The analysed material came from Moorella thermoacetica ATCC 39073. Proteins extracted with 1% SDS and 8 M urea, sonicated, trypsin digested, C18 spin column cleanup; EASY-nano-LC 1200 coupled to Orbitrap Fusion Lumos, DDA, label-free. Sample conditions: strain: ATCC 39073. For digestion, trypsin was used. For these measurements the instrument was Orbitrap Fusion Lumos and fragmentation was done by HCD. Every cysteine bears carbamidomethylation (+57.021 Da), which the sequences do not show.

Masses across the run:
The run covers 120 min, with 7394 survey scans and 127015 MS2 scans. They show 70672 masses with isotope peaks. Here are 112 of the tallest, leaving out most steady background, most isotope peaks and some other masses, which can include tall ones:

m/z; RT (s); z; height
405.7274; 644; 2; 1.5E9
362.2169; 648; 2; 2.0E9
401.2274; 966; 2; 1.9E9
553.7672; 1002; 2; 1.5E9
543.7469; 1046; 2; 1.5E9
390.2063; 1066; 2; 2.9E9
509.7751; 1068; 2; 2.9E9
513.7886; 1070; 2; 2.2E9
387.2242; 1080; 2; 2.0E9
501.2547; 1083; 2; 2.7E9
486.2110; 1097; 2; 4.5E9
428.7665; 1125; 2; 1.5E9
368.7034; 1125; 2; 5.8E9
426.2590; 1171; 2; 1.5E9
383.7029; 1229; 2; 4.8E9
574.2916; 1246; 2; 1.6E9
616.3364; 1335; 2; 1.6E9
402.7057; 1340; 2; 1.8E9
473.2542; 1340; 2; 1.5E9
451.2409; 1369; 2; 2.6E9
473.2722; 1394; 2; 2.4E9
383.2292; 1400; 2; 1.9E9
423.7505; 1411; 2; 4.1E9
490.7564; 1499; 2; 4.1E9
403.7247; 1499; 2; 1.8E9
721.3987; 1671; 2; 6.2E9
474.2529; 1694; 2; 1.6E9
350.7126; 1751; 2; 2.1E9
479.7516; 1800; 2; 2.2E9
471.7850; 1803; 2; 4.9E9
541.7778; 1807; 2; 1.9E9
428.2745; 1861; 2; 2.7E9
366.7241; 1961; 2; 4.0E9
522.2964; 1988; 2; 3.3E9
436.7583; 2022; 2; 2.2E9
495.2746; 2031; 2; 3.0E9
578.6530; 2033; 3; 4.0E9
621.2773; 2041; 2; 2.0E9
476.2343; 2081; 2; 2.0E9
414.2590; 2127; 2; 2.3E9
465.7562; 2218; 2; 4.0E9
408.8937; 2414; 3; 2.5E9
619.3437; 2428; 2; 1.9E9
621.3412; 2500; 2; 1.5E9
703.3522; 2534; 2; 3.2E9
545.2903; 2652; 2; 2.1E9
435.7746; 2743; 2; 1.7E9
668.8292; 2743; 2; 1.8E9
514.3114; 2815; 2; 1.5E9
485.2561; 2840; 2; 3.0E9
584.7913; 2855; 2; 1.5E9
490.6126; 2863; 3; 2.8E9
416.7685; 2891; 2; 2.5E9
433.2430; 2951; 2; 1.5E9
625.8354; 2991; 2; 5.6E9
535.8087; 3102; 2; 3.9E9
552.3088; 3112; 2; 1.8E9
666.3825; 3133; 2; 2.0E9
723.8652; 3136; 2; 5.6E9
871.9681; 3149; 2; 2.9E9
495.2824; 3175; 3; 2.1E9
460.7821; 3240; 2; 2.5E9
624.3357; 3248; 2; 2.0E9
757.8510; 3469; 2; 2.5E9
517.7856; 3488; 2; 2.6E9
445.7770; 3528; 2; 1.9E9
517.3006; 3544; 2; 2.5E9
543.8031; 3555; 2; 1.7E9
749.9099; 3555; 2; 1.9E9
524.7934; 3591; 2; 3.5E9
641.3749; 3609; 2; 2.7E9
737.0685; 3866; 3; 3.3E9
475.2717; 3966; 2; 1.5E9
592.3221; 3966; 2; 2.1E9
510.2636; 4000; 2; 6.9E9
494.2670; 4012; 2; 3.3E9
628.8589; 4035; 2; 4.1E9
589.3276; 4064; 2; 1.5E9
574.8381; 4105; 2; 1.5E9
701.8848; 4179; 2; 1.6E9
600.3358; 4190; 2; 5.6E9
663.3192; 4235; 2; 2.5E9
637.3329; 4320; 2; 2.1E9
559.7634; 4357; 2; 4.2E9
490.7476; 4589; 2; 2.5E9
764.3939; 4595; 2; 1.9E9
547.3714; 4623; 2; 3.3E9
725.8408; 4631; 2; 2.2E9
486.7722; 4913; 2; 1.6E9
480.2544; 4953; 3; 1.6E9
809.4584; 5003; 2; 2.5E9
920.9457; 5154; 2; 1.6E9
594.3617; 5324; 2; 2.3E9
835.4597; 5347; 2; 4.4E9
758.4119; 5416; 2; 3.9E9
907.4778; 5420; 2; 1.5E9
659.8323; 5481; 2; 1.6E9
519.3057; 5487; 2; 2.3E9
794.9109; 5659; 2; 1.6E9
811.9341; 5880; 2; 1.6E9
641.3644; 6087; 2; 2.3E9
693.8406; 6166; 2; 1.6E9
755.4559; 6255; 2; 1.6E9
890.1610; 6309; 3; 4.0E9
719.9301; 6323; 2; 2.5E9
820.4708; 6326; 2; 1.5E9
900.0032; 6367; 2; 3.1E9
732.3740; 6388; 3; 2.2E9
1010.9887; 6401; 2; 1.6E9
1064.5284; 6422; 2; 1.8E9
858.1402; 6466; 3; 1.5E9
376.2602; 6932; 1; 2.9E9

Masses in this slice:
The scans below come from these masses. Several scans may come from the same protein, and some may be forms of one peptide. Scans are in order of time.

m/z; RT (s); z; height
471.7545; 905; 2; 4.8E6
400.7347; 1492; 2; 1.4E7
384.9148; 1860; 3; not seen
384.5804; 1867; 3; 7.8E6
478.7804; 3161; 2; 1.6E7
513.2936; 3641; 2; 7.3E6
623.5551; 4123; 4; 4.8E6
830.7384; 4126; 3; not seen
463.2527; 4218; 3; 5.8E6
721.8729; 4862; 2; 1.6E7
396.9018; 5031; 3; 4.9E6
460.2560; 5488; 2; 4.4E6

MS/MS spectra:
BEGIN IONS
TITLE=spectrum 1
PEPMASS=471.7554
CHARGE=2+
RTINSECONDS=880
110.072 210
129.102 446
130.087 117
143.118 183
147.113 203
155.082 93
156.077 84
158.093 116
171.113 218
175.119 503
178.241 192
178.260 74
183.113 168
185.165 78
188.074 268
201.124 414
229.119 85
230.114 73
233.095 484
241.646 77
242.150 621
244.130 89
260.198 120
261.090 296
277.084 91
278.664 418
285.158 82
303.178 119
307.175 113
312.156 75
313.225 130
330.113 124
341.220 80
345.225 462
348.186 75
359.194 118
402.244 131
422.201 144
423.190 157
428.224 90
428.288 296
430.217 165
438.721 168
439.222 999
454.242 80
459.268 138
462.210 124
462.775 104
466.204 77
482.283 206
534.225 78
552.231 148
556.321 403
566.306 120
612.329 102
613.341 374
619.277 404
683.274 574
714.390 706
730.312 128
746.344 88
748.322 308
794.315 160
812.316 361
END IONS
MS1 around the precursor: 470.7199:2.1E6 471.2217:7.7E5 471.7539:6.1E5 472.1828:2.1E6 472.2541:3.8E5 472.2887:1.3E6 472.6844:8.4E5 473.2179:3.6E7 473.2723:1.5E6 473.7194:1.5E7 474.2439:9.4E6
Fragment annotation: y7 714.390; y1 175.119; y5 2+ 278.664; a2 201.124; y5 556.321; y6 613.341; y4 459.268; y3 402.244; y2 303.178; y1-NH3 158.093; y6 2+ 307.175; b2 229.119; int. GVQ 285.158; b3-H2O 312.156
Rank 1: EVTGPGVQR
Posterior probability: 99%
From: PBS lyase HEAT-like repeat (Moth_1597, Q2RI36)
Probable second peptide in the scan: MEMEM(ox)EK, charge 2, m/z 472.18; its peaks: y1 147.113; b2 261.090; y3 423.190; y4 552.231; y5 683.274; y6 812.316

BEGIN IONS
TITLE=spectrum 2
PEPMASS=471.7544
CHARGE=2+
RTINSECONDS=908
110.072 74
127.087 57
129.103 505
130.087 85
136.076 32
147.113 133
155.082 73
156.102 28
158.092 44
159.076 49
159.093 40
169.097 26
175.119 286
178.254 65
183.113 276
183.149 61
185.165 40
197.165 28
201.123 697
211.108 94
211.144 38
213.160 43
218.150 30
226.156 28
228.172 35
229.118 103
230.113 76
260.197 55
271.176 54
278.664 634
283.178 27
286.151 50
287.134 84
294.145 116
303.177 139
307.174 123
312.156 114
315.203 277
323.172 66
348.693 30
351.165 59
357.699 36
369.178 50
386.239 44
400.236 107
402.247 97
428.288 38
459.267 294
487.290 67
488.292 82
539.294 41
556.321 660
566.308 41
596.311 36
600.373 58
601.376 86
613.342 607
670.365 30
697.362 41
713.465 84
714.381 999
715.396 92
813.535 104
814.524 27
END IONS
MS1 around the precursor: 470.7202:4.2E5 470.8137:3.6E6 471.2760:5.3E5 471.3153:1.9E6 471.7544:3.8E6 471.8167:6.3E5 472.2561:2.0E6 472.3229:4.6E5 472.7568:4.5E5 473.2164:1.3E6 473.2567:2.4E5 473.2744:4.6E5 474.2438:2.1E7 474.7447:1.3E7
Same precursor as scan 1 and at about the same time. Shared peaks include that scan's y1, y2, y3, y4, y5, y5 2+, y6 and y6 2+.
Fragment annotation: a2 201.123; y5 556.321; y5 2+ 278.664; y6 613.342; y4 459.267; y1 175.119; y2 303.177; y6 2+ 307.174; b3-H2O 312.156; b2 229.118; y3 402.247; b2-H2O 211.108; int. GP 155.082; int. GP-CO 127.087; b4-H2O 369.178; y2-NH3 286.151; int. TG 159.076; y1-NH3 158.092; y5-NH3 539.294; y7-NH3 697.362; y7 2+ 357.699; y6-NH3 596.311; y7-H2O 2+ 348.693
Rank 1: EVTGPGVQR
Posterior probability: 99%
From: PBS lyase HEAT-like repeat (Moth_1597, Q2RI36)
Probable second peptide in the scan: KVIITAPAK, charge 2, m/z 470.81; its peaks: y1 147.113; y2 218.150; b2 228.172; y3 315.203; y4 386.239; y5 487.290; y6 600.373

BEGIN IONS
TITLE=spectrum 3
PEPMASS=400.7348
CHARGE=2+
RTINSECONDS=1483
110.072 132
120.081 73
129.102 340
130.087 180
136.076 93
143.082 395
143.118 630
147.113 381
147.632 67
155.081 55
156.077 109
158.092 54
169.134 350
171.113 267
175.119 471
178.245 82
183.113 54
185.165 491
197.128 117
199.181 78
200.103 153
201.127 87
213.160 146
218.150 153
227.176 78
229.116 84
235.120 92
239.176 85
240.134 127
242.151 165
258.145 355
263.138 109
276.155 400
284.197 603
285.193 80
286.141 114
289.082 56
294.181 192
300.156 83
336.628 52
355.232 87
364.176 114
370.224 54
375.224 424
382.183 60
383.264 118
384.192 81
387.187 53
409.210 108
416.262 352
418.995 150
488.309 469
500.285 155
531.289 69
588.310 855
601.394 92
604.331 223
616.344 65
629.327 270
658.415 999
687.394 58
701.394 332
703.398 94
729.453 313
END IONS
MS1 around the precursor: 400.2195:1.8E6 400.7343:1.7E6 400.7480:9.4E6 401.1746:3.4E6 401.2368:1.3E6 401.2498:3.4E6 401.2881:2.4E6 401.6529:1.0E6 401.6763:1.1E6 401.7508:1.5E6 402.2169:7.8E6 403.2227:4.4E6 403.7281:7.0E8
Fragment annotation: y5 588.310; a2 185.165; y1 175.119; y3 416.262; y6 701.394; b2 213.160; int. LGD 286.141; y4 531.289; y1-NH3 158.092
Rank 1: VLGDLQR
Posterior probability: 98%
From: PBS lyase HEAT-like repeat (Moth_1597, Q2RI36)
Probable second peptide in the scan: AAGLLVEK, charge 2, m/z 400.75; its peaks: b2 143.082; y1 147.113; b3 200.103; y2 276.155; y3 375.224; y4 488.309; y5 601.394; y6 658.415; y7 729.453

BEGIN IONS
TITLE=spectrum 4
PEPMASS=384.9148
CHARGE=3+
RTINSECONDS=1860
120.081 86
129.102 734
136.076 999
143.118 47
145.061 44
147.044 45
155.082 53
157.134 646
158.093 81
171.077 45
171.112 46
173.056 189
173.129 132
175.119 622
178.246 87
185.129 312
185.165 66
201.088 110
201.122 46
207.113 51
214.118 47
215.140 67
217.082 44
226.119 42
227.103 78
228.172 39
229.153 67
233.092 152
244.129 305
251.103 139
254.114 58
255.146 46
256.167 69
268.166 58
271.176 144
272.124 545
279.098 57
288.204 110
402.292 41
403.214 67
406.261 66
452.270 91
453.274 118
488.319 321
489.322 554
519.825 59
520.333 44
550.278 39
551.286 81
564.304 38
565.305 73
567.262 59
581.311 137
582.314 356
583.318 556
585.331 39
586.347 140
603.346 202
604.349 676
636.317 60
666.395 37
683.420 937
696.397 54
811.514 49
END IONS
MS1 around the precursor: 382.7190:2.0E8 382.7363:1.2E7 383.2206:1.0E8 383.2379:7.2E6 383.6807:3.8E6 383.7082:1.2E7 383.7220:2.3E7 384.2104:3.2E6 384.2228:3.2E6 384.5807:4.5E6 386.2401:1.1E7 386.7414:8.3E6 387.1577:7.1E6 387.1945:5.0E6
Fragment annotation: y6 683.420; a2 157.134; y1 175.119; b2 185.129; y1-NH3 158.093; y7 2+ 406.261; y10 2+ 519.825; int. PGL 268.166; y7 811.514; y6-NH3 666.395
Rank 1: IAGVKPGLLQR isolated at M+1
Posterior probability: 90%
Runners-up: IAGVKPGLQLR isolated at M+1 - 5%
From: PBS lyase HEAT-like repeat (Moth_1597, Q2RI36)

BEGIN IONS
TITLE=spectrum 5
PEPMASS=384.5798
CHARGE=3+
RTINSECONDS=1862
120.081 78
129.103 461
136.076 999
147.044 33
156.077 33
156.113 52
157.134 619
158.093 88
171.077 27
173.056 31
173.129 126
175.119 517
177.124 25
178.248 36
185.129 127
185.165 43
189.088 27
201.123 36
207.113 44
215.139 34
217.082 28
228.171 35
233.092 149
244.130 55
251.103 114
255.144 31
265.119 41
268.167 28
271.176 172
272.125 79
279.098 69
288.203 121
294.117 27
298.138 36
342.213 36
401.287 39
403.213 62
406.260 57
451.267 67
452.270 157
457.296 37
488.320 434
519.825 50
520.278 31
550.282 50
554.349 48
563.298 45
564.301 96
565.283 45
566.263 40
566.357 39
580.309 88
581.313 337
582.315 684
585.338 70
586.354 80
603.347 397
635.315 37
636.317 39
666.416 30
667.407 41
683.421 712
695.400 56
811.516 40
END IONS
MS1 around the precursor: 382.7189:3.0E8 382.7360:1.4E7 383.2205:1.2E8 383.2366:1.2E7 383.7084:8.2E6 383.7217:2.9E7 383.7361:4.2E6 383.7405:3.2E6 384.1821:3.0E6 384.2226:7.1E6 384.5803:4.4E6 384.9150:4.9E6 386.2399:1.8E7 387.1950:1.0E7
Fragment annotation: y6 683.421; a2 157.134; y1 175.119; b2 185.129; y1-NH3 158.093; y7 2+ 406.260; y10 2+ 519.825; y7 811.516; y6 2+ 342.213; int. PGL 268.167
Rank 1: IAGVKPGLLQR
Posterior probability: 80%
Runners-up: IAGVKPGLQLR - 20%
From: PBS lyase HEAT-like repeat (Moth_1597, Q2RI36), if the peptide is right

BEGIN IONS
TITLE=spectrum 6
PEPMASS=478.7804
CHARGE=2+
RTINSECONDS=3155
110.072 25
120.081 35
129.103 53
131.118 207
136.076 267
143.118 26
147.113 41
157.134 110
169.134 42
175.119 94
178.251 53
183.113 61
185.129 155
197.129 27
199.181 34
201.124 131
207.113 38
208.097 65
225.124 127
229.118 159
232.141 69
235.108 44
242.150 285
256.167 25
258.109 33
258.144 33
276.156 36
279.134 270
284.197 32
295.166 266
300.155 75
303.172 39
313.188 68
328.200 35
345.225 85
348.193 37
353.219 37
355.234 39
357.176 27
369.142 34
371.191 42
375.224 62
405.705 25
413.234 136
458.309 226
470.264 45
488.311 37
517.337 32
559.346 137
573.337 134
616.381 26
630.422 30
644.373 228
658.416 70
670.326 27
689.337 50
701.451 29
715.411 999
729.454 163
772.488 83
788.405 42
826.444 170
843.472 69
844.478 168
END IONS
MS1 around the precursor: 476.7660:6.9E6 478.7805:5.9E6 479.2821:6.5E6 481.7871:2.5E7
Fragment annotation: y7 715.411; b2 242.150; y6 644.373; y4 458.309; y8-NH3 826.444; y8-H2O 2+ 413.234; y5 573.337; b2-NH3 225.124; y1 175.119; y3 345.225; y2 232.141; y8 843.472; b3 313.188; p-NH3 2+ 470.264; int. AADI 371.191; y3-NH3 328.200; int. AAD 258.109; int. ILG 284.197
Rank 1: LQAADILGR
Posterior probability: 99%
From: PBS lyase HEAT-like repeat (Moth_1597, Q2RI36)
Probable second peptide in the scan: LDAVALVEK, charge 2, m/z 479.28; its peaks: y1 147.113; b2 229.118; y2 276.156; b3 300.155; y3 375.224; y4 488.311; y5 559.346; y6 658.416; y7 729.454; y8 844.478

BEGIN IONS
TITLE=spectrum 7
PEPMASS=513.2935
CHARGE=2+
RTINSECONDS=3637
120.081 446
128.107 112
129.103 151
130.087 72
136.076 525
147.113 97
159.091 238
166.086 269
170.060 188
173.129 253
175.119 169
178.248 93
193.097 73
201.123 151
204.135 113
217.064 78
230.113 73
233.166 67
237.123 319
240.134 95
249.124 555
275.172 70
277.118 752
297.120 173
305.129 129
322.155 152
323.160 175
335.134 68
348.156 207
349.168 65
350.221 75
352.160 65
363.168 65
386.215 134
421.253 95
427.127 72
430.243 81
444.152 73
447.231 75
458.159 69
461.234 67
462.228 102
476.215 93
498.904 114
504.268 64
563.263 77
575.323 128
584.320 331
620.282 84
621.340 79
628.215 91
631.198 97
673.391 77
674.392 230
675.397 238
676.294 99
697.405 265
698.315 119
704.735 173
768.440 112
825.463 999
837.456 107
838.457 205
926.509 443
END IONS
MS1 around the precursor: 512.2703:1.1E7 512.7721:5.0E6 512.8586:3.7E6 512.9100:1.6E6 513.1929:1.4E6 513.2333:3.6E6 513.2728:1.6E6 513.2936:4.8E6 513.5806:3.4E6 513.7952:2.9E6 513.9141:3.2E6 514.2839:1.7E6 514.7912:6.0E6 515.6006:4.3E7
Fragment annotation: y7 825.463; Imm-Y 136.076; Imm-F 120.081; y8 926.509; y4 584.320; y5 697.405; a2 173.129; y1 175.119; b2 201.123; y6 768.440; b3-H2O 240.134; y3 421.253; int. TGA 230.113
Rank 1: VTGALYFVR
Posterior probability: 99%
From: PBS lyase HEAT-like repeat (Moth_1597, Q2RI36)

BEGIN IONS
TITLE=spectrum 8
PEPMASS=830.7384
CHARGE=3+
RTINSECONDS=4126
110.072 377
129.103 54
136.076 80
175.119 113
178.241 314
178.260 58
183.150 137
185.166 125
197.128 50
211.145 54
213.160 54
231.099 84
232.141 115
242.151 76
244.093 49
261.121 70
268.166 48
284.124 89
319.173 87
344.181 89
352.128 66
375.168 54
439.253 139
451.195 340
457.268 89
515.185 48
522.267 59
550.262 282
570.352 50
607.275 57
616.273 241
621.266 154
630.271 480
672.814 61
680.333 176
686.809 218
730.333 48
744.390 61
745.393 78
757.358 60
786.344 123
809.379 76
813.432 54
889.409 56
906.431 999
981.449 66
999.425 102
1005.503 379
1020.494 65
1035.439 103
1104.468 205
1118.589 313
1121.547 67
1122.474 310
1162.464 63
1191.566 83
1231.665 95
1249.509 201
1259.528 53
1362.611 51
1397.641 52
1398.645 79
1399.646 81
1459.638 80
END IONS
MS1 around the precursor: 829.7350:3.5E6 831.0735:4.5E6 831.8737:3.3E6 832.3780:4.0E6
Fragment annotation: y8 906.431; b10 2+ 630.271; y9 1005.503; Imm-H 110.072; y10 1118.589; b9 1122.474; b11 2+ 686.809; b9-H2O 1104.468; y6 680.333; b10-H2O 2+ 621.266; int. IVPE 439.253; a2 185.166; y2 232.141; y1 175.119; b8 1035.439; y11 1231.665; int. PEG 284.124; Imm-Y 136.076; y7 809.379; b6 757.358; y8-NH3 889.409; b2 213.160; b10 1259.528; int. VP 197.128
Rank 1: LVEHYDYDSHLIVPEGVYEGR
Posterior probability: 99%
From: PBS lyase HEAT-like repeat (Moth_1597, Q2RI36)

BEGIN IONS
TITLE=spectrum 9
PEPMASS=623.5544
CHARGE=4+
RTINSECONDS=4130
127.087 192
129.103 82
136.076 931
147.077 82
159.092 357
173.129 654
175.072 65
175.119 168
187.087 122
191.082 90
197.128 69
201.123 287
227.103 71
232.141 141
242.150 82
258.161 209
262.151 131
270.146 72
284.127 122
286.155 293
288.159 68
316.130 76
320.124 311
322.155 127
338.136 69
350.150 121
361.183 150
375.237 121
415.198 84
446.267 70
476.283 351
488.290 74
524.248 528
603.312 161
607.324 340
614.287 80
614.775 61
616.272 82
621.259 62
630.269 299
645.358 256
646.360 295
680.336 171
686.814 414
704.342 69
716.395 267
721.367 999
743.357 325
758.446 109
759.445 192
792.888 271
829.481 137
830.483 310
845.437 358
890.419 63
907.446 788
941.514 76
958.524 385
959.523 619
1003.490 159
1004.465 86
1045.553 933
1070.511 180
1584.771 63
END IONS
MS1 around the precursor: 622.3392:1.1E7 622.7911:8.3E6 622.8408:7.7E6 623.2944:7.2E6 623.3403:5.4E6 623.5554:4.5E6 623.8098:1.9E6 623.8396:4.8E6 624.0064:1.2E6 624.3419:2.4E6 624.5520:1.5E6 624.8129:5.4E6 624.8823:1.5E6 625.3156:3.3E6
Fragment annotation: Imm-Y 136.076; y4 524.248; b11 2+ 686.814; b12 2+ 743.357; b10 2+ 630.269; b13 2+ 792.888; y6 680.336; y1 175.119; y3 361.183; y2 232.141; int. PEG 284.127; b13 1584.771
Rank 1: LVEHYDYDSHLIVPEGVYEGR isolated at M+1
Posterior probability: 90%
From: PBS lyase HEAT-like repeat (Moth_1597, Q2RI36)

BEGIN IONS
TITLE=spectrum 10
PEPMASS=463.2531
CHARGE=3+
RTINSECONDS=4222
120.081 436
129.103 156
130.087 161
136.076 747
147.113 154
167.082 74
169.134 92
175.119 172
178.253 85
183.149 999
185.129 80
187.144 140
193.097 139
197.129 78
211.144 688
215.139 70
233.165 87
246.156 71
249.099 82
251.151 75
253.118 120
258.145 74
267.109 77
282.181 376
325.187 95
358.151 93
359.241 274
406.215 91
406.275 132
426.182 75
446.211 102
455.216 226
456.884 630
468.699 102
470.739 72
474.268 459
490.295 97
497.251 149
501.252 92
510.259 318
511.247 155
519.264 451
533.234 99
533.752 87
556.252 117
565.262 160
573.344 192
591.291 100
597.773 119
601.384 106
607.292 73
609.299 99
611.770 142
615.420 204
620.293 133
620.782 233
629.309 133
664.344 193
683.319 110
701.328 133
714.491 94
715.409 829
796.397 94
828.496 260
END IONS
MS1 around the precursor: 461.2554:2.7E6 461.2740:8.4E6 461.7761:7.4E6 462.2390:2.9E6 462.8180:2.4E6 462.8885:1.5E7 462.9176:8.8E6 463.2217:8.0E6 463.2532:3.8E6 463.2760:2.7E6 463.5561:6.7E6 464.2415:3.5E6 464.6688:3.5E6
Fragment annotation: Imm-Y 136.076; y4 474.268; y3 359.241; y1 175.119; a2 193.097; b6 701.328; b6-H2O 683.319; b7-H2O 796.397; b3 358.151; y2 246.156
Rank 1: GYHLETLVDIAR isolated at M+1
Posterior probability: 98%
From: PBS lyase HEAT-like repeat (Moth_1597, Q2RI36)

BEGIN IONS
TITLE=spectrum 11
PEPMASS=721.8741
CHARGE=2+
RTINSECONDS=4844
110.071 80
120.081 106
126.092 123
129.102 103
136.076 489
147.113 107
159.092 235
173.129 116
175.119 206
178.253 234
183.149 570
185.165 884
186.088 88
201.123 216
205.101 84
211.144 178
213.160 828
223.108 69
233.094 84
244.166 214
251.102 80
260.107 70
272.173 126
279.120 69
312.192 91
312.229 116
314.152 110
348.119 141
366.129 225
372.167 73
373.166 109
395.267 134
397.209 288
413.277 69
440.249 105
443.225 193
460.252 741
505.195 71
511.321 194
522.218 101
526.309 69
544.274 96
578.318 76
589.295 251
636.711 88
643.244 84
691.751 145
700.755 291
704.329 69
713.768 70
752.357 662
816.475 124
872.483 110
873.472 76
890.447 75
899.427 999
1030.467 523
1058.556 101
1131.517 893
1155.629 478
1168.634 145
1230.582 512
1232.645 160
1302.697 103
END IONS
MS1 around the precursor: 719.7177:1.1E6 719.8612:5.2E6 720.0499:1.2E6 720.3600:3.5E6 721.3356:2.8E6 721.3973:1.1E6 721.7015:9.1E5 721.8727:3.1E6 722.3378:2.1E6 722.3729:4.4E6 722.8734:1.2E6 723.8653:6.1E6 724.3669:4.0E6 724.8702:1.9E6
Fragment annotation: y7 899.427; y9 1131.517; a2 185.165; b2 213.160; y4 460.252; y6 752.357; y8 1030.467; y10 1230.582; Imm-Y 136.076; y5 589.295; int. VT 201.123; y1 175.119; y4-NH3 443.225; b4-H2O 395.267; b3 312.229; int. VT-CO 173.129; Imm-F 120.081; int. TM 233.094; int. TM-CO 205.101; b5-H2O 526.309; b4 413.277
Rank 1: LVVTMFYEPSTR
Posterior probability: 99%
From: Aspartate carbamoyltransferase catalytic subunit (pyrB, Q2RK43)

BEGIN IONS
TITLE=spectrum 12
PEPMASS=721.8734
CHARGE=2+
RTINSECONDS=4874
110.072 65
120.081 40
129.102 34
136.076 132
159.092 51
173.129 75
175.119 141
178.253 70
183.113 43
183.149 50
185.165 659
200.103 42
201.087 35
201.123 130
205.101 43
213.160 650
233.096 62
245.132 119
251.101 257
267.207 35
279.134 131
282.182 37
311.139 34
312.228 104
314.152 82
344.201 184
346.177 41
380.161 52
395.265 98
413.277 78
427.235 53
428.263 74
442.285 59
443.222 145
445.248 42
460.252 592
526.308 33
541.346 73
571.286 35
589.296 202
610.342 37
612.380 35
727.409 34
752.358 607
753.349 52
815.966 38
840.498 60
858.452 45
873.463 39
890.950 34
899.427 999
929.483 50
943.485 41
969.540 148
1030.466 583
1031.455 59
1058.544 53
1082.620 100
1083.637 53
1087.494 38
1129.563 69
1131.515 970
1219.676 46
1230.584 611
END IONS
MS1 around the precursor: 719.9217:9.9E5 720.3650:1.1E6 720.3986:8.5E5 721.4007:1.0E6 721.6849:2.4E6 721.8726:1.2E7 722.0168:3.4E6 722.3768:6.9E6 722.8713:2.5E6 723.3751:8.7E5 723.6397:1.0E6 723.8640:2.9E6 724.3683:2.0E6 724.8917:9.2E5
The same precursor as scan 11 and at about the same time. Recurring here: that scan's y1, y4, y5, y6, y7, y8, y9 and y10.
Fragment annotation: y7 899.427; y9 1131.515; a2 185.165; b2 213.160; y10 1230.584; y6 752.358; y4 460.252; y8 1030.466; y5 589.296; y4-NH3 443.222; y1 175.119; Imm-Y 136.076; int. VT 201.123; b3 312.228; b4-H2O 395.265; b4 413.277; int. VT-CO 173.129; int. TM 233.096; int. TMF 380.161; int. TM-CO 205.101; int. VT-H2O 183.113; Imm-F 120.081; y5-H2O 571.286; int. FY 311.139; b5-H2O 526.308
Rank 1: LVVTMFYEPSTR
Posterior probability: 99%
From: Aspartate carbamoyltransferase catalytic subunit (pyrB, Q2RK43)
Probable second peptide in the scan: DYSQETGYHIEAEVLGPVR, charge 3, m/z 721.68; its peaks: y4 428.263; y5 541.346; y8 840.498; y9 969.540; y10 1082.620; y11 1219.676

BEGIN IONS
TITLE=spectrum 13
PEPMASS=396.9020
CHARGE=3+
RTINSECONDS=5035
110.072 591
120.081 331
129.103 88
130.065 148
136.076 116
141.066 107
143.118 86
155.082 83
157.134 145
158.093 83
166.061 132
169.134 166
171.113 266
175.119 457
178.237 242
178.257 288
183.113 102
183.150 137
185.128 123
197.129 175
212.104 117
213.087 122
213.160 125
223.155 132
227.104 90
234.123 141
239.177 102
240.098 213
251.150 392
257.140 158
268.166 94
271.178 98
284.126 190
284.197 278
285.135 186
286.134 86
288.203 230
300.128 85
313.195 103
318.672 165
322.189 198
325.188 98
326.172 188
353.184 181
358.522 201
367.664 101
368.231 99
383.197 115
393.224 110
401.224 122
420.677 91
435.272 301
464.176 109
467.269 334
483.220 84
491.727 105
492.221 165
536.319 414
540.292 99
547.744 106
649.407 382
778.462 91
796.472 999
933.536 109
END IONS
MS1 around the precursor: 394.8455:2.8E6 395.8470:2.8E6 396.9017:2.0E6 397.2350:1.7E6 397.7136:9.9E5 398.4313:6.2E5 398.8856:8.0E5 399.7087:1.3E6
Fragment annotation: y6 796.472; Imm-H 110.072; y1 175.119; y4 536.319; y5 649.407; y7 2+ 467.269; Imm-F 120.081; y3 435.272; y2 288.203; int. ALH 322.189; b4 393.224; y7 933.536; b5 540.292; y2-NH3 271.178; y6-H2O 778.462; y1-NH3 158.093
Rank 1: AALHFLTFLR
Posterior probability: 99%
From: PBS lyase HEAT-like repeat (Moth_1597, Q2RI36)

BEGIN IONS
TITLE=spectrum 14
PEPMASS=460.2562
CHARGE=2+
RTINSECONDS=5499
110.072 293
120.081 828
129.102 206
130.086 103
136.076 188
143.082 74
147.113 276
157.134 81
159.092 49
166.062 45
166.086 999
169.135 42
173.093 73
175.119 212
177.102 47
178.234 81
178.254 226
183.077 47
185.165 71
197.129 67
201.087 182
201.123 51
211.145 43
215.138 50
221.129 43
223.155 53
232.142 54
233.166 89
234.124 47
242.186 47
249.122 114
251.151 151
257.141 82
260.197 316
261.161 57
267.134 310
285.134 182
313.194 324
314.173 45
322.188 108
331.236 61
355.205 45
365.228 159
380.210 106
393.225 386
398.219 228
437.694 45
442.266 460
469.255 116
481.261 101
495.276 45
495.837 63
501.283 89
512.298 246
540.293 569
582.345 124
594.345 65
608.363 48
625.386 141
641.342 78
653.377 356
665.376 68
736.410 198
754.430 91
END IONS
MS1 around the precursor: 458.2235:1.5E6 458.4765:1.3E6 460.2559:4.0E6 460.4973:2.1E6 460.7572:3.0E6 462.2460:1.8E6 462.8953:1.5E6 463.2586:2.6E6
Compared with scan 13, this peptide measures about 269.19 Da lighter. Shared peaks include that scan's b4 and b5. Shifted by that mass: scan 13's y3 to 166.086 (y1 here), y4 to 267.134 (y2 here).
Fragment annotation: y1 166.086; Imm-F 120.081; b5 540.293; b4 393.225; b6 653.377; y2 267.134; Imm-H 110.072; a5 512.298; int. LHF 398.219; b7-H2O 736.410; int. HF 285.134; a4 365.228; int. LH 251.151; a6 625.386; int. ALHF 469.255; y2-H2O 249.122; int. ALH 322.188; y6-H2O 2+ 380.210; b7 754.430; int. FL-CO 233.166; int. HF-CO 257.141; b2 143.082; int. LT-H2O 197.129; int. FL 261.161; int. LH-CO 223.155; int. LT 215.138
Rank 1: AALHFLTF
Posterior probability: 95%
From: PBS lyase HEAT-like repeat (Moth_1597, Q2RI36)

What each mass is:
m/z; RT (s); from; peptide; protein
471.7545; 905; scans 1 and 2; EVTGPGVQR; PBS lyase HEAT-like repeat (Q2RI36)
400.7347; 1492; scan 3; VLGDLQR; PBS lyase HEAT-like repeat (Q2RI36)
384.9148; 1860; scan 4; IAGVKPGLLQR isolated at M+1; PBS lyase HEAT-like repeat (Q2RI36)
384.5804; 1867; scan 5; IAGVKPGLLQR (uncertain); PBS lyase HEAT-like repeat (Q2RI36), if the peptide is right
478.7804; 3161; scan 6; LQAADILGR; PBS lyase HEAT-like repeat (Q2RI36)
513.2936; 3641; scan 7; VTGALYFVR; PBS lyase HEAT-like repeat (Q2RI36)
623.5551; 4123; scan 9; LVEHYDYDSHLIVPEGVYEGR isolated at M+1; PBS lyase HEAT-like repeat (Q2RI36)
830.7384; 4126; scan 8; LVEHYDYDSHLIVPEGVYEGR; PBS lyase HEAT-like repeat (Q2RI36)
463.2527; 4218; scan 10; GYHLETLVDIAR isolated at M+1; PBS lyase HEAT-like repeat (Q2RI36)
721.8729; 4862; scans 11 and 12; LVVTMFYEPSTR; pyrB
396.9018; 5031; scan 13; AALHFLTFLR; PBS lyase HEAT-like repeat (Q2RI36)
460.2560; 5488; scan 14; AALHFLTF; PBS lyase HEAT-like repeat (Q2RI36)

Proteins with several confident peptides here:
- Scans 1, 2, 3, 4, 6, 7, 8, 9, 10, 13 and 14: 9 peptides of PBS lyase HEAT-like repeat (Moth_1597, Q2RI36). These scans cover residues 111-131, 133-141, 148-156, 191-202, 207-213, 224-232 and 308-328 of its 391 residues. Scan 5 may belong here too.